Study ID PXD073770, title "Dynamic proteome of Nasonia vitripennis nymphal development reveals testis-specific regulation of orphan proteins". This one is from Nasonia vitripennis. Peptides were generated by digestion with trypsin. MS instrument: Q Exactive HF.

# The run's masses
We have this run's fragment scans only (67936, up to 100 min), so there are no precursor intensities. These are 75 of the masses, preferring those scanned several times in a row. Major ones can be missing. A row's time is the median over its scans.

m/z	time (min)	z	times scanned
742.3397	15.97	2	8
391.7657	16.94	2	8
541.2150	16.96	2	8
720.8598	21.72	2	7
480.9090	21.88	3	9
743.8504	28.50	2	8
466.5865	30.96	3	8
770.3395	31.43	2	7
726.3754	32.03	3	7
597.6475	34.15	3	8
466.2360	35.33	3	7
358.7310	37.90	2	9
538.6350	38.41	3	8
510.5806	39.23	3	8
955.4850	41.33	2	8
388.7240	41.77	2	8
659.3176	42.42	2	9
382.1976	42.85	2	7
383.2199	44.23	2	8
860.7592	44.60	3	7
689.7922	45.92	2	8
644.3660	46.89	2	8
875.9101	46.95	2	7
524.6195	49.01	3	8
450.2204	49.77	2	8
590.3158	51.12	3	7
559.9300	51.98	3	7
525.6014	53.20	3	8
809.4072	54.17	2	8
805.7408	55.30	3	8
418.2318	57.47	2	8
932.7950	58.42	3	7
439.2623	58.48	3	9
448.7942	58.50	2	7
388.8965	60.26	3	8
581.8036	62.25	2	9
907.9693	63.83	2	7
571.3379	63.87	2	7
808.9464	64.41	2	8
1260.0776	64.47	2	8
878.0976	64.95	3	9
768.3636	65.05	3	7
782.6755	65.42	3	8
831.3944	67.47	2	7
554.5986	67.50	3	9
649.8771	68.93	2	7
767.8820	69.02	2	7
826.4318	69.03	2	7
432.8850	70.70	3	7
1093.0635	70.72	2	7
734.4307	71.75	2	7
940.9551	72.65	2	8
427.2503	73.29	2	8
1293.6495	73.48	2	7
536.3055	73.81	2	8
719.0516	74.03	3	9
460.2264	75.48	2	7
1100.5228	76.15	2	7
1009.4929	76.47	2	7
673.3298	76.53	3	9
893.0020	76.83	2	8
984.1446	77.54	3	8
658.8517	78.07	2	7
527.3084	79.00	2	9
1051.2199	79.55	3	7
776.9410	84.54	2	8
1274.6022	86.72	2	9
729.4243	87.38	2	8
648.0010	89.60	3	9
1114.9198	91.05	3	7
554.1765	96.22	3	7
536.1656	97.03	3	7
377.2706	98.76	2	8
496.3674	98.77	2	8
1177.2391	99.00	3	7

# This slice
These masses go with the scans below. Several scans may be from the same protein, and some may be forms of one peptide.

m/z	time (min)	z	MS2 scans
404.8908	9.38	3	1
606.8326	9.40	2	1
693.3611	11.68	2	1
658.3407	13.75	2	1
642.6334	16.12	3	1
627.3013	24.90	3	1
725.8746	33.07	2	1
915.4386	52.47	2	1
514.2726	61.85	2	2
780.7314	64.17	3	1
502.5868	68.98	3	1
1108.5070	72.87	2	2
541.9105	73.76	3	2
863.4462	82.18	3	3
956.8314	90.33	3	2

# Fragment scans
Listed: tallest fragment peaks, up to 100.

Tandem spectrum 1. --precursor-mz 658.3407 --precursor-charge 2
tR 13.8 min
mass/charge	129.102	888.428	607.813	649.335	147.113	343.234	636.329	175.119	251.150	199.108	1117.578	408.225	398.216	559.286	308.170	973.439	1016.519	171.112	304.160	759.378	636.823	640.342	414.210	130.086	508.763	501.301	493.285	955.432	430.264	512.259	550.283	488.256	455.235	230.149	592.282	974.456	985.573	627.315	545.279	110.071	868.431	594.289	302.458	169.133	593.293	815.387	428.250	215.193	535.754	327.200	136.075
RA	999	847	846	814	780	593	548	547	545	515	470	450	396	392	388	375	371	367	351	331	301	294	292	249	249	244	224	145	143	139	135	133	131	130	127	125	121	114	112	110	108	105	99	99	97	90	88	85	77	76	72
Proposed peptide: TPTKEEEASPVK (very high, 99%)
Protein: Uncharacterized protein (100122648, A0A7M7LMH3)
Peak assignments:
129.102  y(1)-H2O
130.086  y(1)-NH3
147.113  y(1)
171.112  a(2)
199.108  b(2)
230.149  int TK
327.200  int PTK
343.234  y(3)
428.250  b(4)
430.264  y(4)
501.301  y(5)
508.763  y(9)²⁺
535.754  b(10)²⁺
550.283  y(10)-H2O²⁺
559.286  y(10)²⁺
607.813  y(11)²⁺
649.335  parent-H2O²⁺
759.378  y(7)
815.387  b(7)
888.428  y(8)
955.432  b(9)-H2O
973.439  b(9)
1016.519  y(9)
1117.578  y(10)

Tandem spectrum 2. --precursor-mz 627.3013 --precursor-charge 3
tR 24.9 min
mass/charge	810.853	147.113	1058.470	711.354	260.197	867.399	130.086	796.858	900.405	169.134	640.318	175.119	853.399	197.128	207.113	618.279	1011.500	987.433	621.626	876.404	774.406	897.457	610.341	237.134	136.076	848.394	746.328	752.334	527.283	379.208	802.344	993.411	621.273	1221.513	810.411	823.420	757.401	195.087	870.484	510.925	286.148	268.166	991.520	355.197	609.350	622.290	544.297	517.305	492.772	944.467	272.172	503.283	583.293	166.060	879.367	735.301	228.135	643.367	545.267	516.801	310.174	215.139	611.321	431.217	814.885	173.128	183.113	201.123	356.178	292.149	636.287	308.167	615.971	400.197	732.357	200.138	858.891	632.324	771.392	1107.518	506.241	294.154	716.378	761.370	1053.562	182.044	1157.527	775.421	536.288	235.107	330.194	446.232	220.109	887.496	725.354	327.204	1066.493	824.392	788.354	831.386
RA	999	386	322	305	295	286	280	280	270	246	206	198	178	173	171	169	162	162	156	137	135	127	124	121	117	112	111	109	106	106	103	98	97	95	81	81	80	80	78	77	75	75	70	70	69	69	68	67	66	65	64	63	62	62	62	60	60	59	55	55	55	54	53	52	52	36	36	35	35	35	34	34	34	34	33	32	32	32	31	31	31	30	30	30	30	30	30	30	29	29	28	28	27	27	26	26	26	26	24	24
Proposed peptide: SFDRDNSGNIDRNELK (very high, 99%)
Protein: Programmed cell death protein 6 (100118174, A0A7M7Q6B5)
Peak assignments:
130.086  y(1)-NH3
147.113  y(1)
207.113  a(2)
235.107  b(2)
260.197  y(2)
330.194  y(5)²⁺
400.197  int RNE
503.283  y(4)
506.241  b(4)
510.925  y(13)³⁺
621.273  b(5)
621.626  parent-NH3³⁺
735.301  b(6)
746.328  b(13)²⁺
774.406  y(6)
802.344  b(14)-NH3²⁺
810.853  b(14)²⁺
814.885  y(14)-NH3²⁺
858.891  b(15)-NH3²⁺
867.399  b(15)²⁺
870.484  y(7)-NH3
879.367  b(8)
887.496  y(7)
993.411  b(9)
1221.513  b(11)
Apparently also in the isolation window: VHGHIVNINSVAGHEAAR (3+, m/z 627.66): y(1) 175.119, b(2) 237.134, b(3) 294.154, b(4) 431.217, b(5) 544.297, y(5) 583.293, y(6) 640.318, b(6) 643.367, y(7) 711.354, y(9) 897.457, y(10) 1011.500

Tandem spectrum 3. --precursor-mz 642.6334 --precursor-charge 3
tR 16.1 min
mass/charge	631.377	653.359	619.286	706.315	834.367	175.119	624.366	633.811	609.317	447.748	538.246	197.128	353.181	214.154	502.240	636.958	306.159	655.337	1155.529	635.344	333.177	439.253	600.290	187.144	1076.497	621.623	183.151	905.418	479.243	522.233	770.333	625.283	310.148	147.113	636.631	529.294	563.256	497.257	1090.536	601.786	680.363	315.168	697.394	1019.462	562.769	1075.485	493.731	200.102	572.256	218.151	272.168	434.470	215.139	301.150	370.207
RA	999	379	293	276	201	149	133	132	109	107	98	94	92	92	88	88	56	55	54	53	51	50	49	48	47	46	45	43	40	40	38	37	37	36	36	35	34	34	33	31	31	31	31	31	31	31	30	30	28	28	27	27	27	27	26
Proposed peptide: QLQQQHGSNAQSPSEMR (very high, 99%)
Protein: Protein hook (A0A7M7M6L3)
Peak assignments:
175.119  y(1)
214.154  a(2)
306.159  y(2)
310.148  y(5)²⁺
353.181  b(3)-NH3
370.207  b(3)
502.240  b(9)-H2O²⁺
522.233  y(4)
538.246  b(10)-NH3²⁺
601.786  b(11)-H2O²⁺
619.286  y(5)
636.631  parent-H2O³⁺
636.958  parent-NH3³⁺
706.315  y(6)
770.333  y(14)-NH3²⁺
834.367  y(7)
905.418  y(8)
1019.462  y(9)
1075.485  b(10)-NH3

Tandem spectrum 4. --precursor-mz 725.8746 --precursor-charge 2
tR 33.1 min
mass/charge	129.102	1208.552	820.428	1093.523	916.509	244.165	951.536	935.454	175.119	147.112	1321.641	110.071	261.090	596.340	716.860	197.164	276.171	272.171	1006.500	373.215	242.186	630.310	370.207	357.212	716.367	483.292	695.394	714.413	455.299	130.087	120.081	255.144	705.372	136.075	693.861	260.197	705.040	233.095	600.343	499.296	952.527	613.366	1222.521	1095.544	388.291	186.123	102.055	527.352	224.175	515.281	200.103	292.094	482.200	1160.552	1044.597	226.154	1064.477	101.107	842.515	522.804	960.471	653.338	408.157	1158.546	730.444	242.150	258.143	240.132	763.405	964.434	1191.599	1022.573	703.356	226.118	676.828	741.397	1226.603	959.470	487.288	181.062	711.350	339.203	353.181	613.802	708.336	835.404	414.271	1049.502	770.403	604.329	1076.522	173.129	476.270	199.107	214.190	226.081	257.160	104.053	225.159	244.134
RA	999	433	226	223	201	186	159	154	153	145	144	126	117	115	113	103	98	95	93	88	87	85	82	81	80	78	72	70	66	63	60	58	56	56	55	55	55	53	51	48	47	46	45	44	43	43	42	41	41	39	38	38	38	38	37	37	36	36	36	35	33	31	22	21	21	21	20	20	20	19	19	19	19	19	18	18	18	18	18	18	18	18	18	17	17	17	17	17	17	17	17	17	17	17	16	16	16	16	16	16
Proposed peptide: KIDSADGYNITPR at M+1 (high, 90%)
Peak assignments:
101.107  a(1)
136.075  imm. Y
175.119  y(1)
214.190  a(2)
224.175  b(2)-H2O
225.159  b(2)-NH3
242.186  b(2)
255.144  y(2)-NH3
272.171  y(2)
339.203  b(3)-H2O
357.212  b(3)
373.215  y(3)
487.288  a(5)
515.281  b(5)
600.343  y(5)
630.310  b(6)
716.367  parent-H2O²⁺
716.860  parent-NH3²⁺
763.405  y(6)
820.428  y(7)
935.454  y(8)
964.434  b(9)
1006.500  y(9)
1093.523  y(10)
1160.552  b(11)-H2O
1208.552  y(11)
1321.641  y(12)

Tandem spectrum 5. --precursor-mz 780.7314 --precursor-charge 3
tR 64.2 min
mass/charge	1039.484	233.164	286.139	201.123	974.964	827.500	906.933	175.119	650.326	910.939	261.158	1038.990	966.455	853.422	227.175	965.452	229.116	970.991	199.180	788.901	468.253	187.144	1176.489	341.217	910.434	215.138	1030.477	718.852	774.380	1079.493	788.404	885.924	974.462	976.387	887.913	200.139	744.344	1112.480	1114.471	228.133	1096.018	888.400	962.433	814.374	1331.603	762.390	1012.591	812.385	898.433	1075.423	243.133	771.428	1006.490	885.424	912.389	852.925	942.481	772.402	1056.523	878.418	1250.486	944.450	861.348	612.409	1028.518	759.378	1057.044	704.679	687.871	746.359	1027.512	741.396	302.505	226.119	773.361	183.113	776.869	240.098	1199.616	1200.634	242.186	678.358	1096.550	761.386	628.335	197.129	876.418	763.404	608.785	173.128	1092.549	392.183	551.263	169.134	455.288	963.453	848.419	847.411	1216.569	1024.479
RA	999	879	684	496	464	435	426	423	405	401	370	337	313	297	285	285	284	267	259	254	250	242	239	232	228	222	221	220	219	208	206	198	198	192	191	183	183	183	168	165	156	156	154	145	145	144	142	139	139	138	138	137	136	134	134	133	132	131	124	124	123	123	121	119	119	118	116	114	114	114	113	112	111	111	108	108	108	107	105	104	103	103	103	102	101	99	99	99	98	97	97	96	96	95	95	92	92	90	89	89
Proposed peptide: GVEIKGPITIDHNWEVSTMGR at M+1 (very high, 99%)
Protein: Proteasome subunit beta (100116961, A0A7M7G353)
Peak assignments:
175.119  y(1)
286.139  b(3)
551.263  y(5)
608.785  y(10)²⁺
650.326  y(6)
687.871  b(13)²⁺
761.386  y(20)³⁺
772.402  b(14)-NH3²⁺
773.361  y(13)²⁺
878.418  y(15)²⁺
898.433  y(16)-NH3²⁺
906.933  y(16)²⁺
965.452  y(8)
966.455  y(8) iso1
970.991  y(17)²⁺
1027.512  y(18)²⁺
1079.493  y(9)
1216.569  y(10)
1331.603  y(11)

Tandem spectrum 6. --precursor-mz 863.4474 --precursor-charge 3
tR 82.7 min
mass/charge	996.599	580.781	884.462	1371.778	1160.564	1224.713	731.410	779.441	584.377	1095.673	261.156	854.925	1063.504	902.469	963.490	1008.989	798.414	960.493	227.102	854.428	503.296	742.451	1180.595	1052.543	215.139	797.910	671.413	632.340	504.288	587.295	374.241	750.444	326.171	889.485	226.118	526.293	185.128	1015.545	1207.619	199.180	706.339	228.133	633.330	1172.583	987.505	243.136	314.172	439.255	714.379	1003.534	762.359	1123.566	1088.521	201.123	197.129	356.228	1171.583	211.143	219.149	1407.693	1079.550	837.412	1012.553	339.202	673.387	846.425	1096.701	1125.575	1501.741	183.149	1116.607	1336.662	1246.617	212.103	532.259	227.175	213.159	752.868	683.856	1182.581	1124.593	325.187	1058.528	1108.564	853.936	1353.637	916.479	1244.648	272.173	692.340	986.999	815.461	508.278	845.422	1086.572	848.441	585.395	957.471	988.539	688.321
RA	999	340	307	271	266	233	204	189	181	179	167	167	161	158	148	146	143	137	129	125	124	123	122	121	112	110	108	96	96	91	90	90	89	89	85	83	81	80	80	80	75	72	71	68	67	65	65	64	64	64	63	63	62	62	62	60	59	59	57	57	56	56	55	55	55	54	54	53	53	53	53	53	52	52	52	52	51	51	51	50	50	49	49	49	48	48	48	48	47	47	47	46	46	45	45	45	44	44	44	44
Proposed peptide: LGTAFTDPVIATGYGAYM[+15.9949]ASPLLNK at M+1 (very high, 99%)
Protein: Proteasome subunit beta (100116961, A0A7M7G353)
Peak assignments:
261.156  y(2)
325.187  b(4)-H2O
356.228  y(3)-H2O
374.241  y(3)
584.377  y(5)
671.413  y(6)
688.321  b(7)-H2O
692.340  y(13)-NH3²⁺
706.339  b(7)
742.451  y(7)
884.462  b(9)-H2O
889.485  y(8)
902.469  b(9)
988.539  y(9)-CH4SO
1015.545  b(10)
1052.543  y(9)
1086.572  b(11)
1116.607  y(11)-CH4SO
1123.566  y(10)
1180.595  y(11)
1244.648  b(13)
1407.693  b(14)
1501.741  y(14)

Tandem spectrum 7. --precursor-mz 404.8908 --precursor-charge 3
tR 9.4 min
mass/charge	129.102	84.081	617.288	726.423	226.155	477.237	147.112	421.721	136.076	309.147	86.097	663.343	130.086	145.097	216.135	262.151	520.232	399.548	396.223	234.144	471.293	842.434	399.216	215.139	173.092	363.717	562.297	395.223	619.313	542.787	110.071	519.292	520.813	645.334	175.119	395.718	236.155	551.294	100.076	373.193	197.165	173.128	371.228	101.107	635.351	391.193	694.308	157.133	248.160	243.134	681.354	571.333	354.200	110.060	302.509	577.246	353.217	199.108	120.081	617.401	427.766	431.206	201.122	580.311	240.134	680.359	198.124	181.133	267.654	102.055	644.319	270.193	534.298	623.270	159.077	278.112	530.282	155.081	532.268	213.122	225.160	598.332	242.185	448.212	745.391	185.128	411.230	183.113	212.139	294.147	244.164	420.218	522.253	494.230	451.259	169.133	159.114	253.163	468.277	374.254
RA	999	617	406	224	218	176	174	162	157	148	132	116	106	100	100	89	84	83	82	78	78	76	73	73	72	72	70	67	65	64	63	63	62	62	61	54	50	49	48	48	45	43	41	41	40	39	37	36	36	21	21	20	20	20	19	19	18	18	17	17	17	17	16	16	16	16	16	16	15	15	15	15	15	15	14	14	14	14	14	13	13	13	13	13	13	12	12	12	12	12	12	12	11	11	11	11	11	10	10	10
Proposed peptide: KLEPKPEESR (very high, 99%)
Protein: Uncharacterized protein (100122648, A0A7M7LMH3)
Peak assignments:
84.081  imm. K-NH3
86.097  imm. L/I
101.107  a(1)
102.055  imm. E
175.119  y(1)
225.160  b(2)-NH3
242.185  b(2)
262.151  y(2)
309.147  y(5)²⁺
353.217  b(3)-H2O
354.200  b(3)-NH3
371.228  b(3)
373.193  y(6)²⁺
391.193  y(3)
399.216  parent-NH3³⁺
399.548  parent-NH3³⁺ iso1
421.721  y(7)²⁺
451.259  b(4)-NH3
468.277  b(4)
477.237  y(8)-H2O²⁺
520.232  y(4)
542.787  y(9)²⁺
617.288  y(5)
745.391  y(6)
842.434  y(7)

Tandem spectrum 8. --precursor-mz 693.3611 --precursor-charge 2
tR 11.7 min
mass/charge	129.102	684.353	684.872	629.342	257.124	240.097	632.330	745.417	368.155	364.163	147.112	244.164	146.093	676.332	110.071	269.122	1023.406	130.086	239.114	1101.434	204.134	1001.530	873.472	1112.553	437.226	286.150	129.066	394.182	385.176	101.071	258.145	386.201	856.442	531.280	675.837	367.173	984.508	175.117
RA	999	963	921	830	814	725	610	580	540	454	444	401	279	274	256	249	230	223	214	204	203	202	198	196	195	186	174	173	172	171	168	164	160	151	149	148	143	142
Proposed peptide: QQQQQLTQQQK (very high, 99%)
Protein: PIN domain-containing protein (A0A7M7T7F7)
Peak assignments:
101.071  a(1)
129.102  y(1)-H2O
130.086  y(1)-NH3
147.112  y(1)
239.114  b(2)-H2O
240.097  b(2)-NH3
257.124  b(2)
258.145  y(2)-NH3
367.173  b(3)-H2O
368.155  b(3)-NH3
385.176  b(3)
386.201  y(3)-NH3
531.280  y(4)
632.330  y(5)
684.353  parent-H2O²⁺
745.417  y(6)
856.442  y(7)-NH3
873.472  y(7)
984.508  y(8)-NH3
1001.530  y(8)
1112.553  y(9)-NH3

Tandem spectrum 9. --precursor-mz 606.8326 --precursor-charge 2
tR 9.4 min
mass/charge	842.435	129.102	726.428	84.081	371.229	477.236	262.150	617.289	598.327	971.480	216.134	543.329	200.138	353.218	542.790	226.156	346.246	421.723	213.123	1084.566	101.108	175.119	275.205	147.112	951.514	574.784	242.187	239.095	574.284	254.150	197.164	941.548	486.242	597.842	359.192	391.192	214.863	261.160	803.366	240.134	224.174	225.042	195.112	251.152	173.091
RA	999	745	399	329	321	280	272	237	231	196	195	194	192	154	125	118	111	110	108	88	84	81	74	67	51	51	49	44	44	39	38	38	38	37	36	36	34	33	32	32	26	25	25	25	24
Same neutral mass as scan 7, in a different charge state and at about the same time. The peaks in common include scan 7's b(3), y(1), y(2), y(3), y(5), y(7), y(7)²⁺ and y(9)²⁺.
Proposed peptide: KLEPKPEESR (very high, 99%)
Protein: Uncharacterized protein (100122648, A0A7M7LMH3)
Peak assignments:
84.081  imm. K-NH3
101.108  a(1)
175.119  y(1)
224.174  b(2)-H2O
226.156  int PK
242.187  b(2)
262.150  y(2)
353.218  b(3)-H2O
371.229  b(3)
391.192  y(3)
421.723  y(7)²⁺
477.236  y(8)-H2O²⁺
486.242  y(8)²⁺
542.790  y(9)²⁺
598.327  parent-NH3²⁺
617.289  y(5)
842.435  y(7)
951.514  b(8)
971.480  y(8)
1084.566  y(9)

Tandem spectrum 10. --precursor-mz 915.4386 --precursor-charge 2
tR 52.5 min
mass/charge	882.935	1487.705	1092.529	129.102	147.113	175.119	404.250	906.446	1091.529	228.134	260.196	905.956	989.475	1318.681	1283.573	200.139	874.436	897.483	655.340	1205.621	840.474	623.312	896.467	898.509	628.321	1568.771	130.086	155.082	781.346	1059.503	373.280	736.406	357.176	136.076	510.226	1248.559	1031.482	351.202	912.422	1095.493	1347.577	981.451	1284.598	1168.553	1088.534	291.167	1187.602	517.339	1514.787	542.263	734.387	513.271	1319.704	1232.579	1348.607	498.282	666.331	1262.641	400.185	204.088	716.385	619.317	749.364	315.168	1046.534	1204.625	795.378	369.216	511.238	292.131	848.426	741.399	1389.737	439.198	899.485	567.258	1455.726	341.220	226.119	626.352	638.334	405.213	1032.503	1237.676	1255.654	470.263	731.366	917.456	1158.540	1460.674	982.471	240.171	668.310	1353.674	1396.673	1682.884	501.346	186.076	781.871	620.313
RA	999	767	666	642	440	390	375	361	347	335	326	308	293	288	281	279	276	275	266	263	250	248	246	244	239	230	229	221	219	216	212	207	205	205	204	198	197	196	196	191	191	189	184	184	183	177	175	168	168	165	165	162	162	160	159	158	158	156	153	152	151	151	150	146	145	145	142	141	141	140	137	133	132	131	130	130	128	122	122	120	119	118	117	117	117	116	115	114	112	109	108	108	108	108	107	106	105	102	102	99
Proposed peptide: GPITIDHNWEVSTM[+15.9949]GR at M+1 (high, 90%)
Protein: Proteasome subunit beta (100116961, A0A7M7G353)
Peak assignments:
155.082  b(2)
175.119  y(1)
240.171  a(3)
341.220  a(4)
351.202  b(4)-H2O
369.216  b(4)
567.258  y(5)
666.331  y(6)
716.385  b(7)-H2O
734.387  b(7)
749.364  y(13)-CH4SO²⁺
781.346  y(13)²⁺
795.378  y(7)
848.426  b(8)
917.456  y(8)-CH4SO
981.451  y(8)
1095.493  y(9)
1168.553  y(10)-CH4SO
1262.641  b(11)
1347.577  y(11)
1396.673  y(12)-CH4SO
1460.674  y(12)

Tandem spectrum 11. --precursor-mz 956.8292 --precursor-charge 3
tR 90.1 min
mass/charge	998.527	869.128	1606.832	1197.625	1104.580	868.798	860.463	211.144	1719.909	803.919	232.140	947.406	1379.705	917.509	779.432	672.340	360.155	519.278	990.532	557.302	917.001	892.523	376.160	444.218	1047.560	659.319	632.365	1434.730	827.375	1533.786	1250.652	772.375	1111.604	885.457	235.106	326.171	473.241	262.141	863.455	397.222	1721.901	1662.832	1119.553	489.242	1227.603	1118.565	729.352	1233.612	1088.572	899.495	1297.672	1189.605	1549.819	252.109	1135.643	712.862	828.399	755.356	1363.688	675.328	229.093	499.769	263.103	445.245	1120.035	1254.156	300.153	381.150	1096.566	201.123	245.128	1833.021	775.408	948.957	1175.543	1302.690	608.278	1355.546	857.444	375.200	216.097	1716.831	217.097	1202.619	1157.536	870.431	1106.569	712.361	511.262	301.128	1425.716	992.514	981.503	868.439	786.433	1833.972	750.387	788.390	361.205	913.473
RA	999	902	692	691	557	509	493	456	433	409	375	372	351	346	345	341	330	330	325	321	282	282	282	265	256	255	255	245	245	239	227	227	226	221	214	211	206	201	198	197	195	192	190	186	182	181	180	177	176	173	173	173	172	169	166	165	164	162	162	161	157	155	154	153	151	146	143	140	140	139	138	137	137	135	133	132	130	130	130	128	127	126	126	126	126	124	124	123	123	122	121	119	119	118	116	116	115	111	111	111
Proposed peptide: FDPLWNNFIIGGIEDDKLFLGTVDK at M+2 (very high, 99%)
Protein: Proteasome subunit beta (100116961, A0A7M7G353)
Peak assignments:
235.106  a(2)
262.141  y(2)
263.103  b(2)
300.153  int GIE
326.171  int DPL
360.155  b(3)
361.205  y(3)
375.200  int NFI
376.160  int NNF
397.222  int PLW
445.245  a(4)
473.241  b(4)
519.278  y(5)
632.365  y(6)
659.319  b(5)
755.356  b(6)-H2O
772.375  int PLWNNF
775.408  y(14)²⁺
779.432  y(7)
803.919  y(15)²⁺
860.463  y(16)²⁺
868.798  y(23)³⁺
869.128  y(23)³⁺ iso1
892.523  y(8)
917.001  y(17)²⁺
917.509  y(17)²⁺ iso1
990.532  y(18)²⁺
1047.560  y(19)²⁺
1104.580  y(20)²⁺
1135.643  y(10)
1197.625  y(21)²⁺
1250.652  y(11)
1254.156  y(22)²⁺
1302.690  y(23)²⁺
1379.705  y(12)
1549.819  y(14)
1606.832  y(15)
1719.909  y(16)
1833.021  y(17)

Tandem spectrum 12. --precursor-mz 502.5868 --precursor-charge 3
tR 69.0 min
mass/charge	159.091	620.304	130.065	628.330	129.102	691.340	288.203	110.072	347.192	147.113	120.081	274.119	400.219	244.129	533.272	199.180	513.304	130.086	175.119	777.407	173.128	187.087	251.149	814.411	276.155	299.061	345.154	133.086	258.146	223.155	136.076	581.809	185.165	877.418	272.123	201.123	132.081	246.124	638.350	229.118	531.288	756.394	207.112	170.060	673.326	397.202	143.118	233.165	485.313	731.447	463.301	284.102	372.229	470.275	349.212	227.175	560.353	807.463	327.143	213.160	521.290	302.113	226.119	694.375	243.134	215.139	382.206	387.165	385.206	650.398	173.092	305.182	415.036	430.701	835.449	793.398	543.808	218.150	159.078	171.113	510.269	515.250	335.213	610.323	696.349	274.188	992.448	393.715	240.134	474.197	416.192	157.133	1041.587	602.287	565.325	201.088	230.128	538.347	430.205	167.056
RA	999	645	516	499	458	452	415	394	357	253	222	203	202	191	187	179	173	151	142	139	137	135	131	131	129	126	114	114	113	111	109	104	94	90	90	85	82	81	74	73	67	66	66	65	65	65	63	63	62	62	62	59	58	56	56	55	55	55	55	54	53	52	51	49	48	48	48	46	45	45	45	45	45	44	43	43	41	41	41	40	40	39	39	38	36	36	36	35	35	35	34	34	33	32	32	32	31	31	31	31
Proposed peptide: KDGVIDWASWAEK at M+1 (high, 90%)
Protein: Nucleoside diphosphate kinase (A0A7M7GFR3)
Peak assignments:
129.102  y(1)-H2O
130.086  y(1)-NH3
147.113  y(1)
159.078  int AS
159.091  imm. W
173.092  int AE-CO
185.165  int VI-CO
201.088  int AE
201.123  int ID-CO
213.160  int VI
226.119  b(2)-H2O
229.118  int ID
244.129  b(2)
246.124  int SW-CO
258.146  y(2)-H2O
272.123  int DGV
274.119  int SW
276.155  y(2)
302.113  int DW
327.143  int WAS-H2O
345.154  int WAS
347.192  y(3)
382.206  b(4)-H2O
385.206  int DGVI
387.165  int WAE
400.219  b(4)
416.192  int ASWA
430.205  y(7)-H2O²⁺
430.701  y(7)-NH3²⁺
474.197  int SWAE
513.304  b(5)
533.272  y(4)
602.287  y(5)-H2O
610.323  b(6)-H2O
620.304  y(5)
628.330  b(6)
673.326  y(6)-H2O
691.340  y(6)
814.411  b(7)
877.418  y(7)
992.448  y(8)

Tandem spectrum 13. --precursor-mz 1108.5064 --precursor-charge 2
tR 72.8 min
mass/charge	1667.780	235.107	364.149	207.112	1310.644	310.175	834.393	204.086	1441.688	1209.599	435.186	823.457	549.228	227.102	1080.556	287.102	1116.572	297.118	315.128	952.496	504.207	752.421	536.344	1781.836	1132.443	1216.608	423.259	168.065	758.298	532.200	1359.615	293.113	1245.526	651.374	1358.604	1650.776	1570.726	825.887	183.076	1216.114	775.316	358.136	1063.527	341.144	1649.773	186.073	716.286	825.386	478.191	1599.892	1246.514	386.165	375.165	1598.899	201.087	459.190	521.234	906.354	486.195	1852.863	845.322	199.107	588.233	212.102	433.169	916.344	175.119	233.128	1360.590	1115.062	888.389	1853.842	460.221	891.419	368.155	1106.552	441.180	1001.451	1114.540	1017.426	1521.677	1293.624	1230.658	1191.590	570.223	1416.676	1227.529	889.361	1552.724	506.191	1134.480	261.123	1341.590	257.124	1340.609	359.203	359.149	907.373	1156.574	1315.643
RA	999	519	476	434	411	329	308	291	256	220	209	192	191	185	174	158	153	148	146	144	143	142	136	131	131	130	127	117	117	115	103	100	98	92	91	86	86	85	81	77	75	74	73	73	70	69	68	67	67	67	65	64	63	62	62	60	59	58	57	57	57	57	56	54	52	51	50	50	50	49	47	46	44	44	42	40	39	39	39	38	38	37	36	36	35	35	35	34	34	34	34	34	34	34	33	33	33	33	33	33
Proposed peptide: AYEANPEMTEQEATDLIYK (very high, 99%)
Protein: Proteasome subunit beta (100116961, A0A7M7G353)
Peak assignments:
183.076  int EA-H2O
199.107  int PE-CO
201.087  int EA
207.112  a(2)
212.102  int NP
227.102  int PE
235.107  b(2)
293.113  int YE
297.118  int EAN-H2O
310.175  y(2)
315.128  int EAN
341.144  int NPE
364.149  b(3)
423.259  y(3)
435.186  b(4)
459.190  int PEMT
478.191  int YEAN
521.234  a(5)
532.200  b(5)-NH3
536.344  y(4)
549.228  b(5)
588.233  int PEMTE
651.374  y(5)
716.286  int PEMTEQ
752.421  y(6)
758.298  b(7)-NH3
775.316  b(7)
823.457  y(7)
825.386  y(14)-H2O²⁺
825.887  y(14)-NH3²⁺
834.393  y(14)²⁺
891.419  y(15)²⁺
906.354  b(8)
952.496  y(8)
1063.527  y(9)-NH3
1080.556  y(9)
1191.590  y(10)-H2O
1209.599  y(10)
1246.514  b(11)-H2O
1293.624  y(11)-NH3
1310.644  y(11)
1441.688  y(12)
1552.724  y(13)-H2O
1570.726  y(13)
1649.773  y(14)-H2O
1650.776  y(14)-H2O iso1
1667.780  y(14)
1781.836  y(15)
1852.863  y(16)

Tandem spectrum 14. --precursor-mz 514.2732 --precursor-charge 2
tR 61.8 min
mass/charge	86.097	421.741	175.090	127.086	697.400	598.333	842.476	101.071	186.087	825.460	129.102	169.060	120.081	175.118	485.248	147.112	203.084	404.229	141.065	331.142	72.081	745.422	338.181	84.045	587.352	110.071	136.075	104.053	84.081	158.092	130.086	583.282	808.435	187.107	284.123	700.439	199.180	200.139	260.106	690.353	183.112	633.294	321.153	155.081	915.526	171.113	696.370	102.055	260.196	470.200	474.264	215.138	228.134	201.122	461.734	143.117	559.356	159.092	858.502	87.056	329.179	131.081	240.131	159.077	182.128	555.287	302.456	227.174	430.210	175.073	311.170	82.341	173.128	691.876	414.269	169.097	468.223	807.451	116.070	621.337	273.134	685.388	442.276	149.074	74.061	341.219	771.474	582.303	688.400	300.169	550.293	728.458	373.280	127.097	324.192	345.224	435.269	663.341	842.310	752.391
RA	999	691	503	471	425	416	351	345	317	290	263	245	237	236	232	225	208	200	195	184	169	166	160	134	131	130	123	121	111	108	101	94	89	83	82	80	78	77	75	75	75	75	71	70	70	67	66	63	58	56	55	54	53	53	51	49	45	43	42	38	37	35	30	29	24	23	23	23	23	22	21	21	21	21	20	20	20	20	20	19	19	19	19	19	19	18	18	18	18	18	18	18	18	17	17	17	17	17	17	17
Proposed peptide: AMQVLFYR (very high, 99%)
Protein: Proteasome subunit beta (100116961, A0A7M7G353)
Peak assignments:
72.081  imm. V
84.045  imm. Q-NH3
86.097  imm. L/I
101.071  imm. Q
104.053  imm. M
120.081  imm. F
136.075  imm. Y
158.092  y(1)-NH3
175.090  a(2)
175.118  y(1)
200.139  int QV-CO
203.084  b(2)
228.134  int QV
260.106  int MQ
321.153  y(2)-NH3
331.142  b(3)
338.181  y(2)
341.219  int QVL
430.210  b(4)
468.223  y(3)-NH3
485.248  y(3)
598.333  y(4)
697.400  y(5)
808.435  y(6)-NH3
825.460  y(6)

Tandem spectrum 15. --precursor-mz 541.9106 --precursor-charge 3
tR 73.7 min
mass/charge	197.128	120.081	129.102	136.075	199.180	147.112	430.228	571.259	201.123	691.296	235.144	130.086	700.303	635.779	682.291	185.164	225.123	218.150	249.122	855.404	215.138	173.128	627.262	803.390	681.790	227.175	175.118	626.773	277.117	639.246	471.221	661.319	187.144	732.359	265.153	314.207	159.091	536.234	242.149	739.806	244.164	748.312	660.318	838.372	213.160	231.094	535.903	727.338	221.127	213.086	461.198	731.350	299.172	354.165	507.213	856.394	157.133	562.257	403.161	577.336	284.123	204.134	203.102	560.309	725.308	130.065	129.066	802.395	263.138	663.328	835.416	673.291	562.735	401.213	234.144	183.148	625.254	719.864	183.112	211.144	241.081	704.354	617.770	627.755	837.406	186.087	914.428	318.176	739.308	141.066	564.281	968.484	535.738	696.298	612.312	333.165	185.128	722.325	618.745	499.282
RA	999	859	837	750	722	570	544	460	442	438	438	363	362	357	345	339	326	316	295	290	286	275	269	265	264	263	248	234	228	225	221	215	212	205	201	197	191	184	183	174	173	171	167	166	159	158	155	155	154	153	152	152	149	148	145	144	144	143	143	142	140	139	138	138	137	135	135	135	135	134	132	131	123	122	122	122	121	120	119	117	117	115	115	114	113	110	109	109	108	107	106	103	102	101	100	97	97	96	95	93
Proposed peptide: no peptide assigned

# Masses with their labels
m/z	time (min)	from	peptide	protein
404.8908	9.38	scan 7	KLEPKPEESR	Uncharacterized protein (A0A7M7LMH3)
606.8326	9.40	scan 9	KLEPKPEESR	Uncharacterized protein (A0A7M7LMH3)
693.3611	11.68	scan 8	QQQQQLTQQQK	PIN domain-containing protein (A0A7M7T7F7)
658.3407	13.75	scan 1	TPTKEEEASPVK	Uncharacterized protein (A0A7M7LMH3)
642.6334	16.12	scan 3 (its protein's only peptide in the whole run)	QLQQQHGSNAQSPSEMR	Protein hook (A0A7M7M6L3) (rests on one peptide)
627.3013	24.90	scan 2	SFDRDNSGNIDRNELK	Programmed cell death protein 6 (A0A7M7Q6B5)
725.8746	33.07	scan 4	KIDSADGYNITPR at M+1	-
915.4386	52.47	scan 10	GPITIDHNWEVSTM[+15.9949]GR at M+1	Proteasome subunit beta (A0A7M7G353)
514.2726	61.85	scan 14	AMQVLFYR	Proteasome subunit beta (A0A7M7G353)
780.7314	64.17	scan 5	GVEIKGPITIDHNWEVSTMGR at M+1	Proteasome subunit beta (A0A7M7G353)
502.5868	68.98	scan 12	KDGVIDWASWAEK at M+1	Nucleoside diphosphate kinase (A0A7M7GFR3)
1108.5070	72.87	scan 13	AYEANPEMTEQEATDLIYK	Proteasome subunit beta (A0A7M7G353)
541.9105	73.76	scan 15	unlabelled	-
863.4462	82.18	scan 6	LGTAFTDPVIATGYGAYM[+15.9949]ASPLLNK at M+1	Proteasome subunit beta (A0A7M7G353)
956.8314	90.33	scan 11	FDPLWNNFIIGGIEDDKLFLGTVDK at M+2	Proteasome subunit beta (A0A7M7G353)

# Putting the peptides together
- Scans 1, 7 and 9: 2 peptides of Uncharacterized protein (100122648, A0A7M7LMH3). These scans cover residues 117-126 and 203-214 of its 490 residues.
- Scans 5, 6, 10, 11, 13 and 14: 6 peptides of Proteasome subunit beta (100116961, A0A7M7G353). These scans cover residues 145-221 and 239-259 of its 262 residues.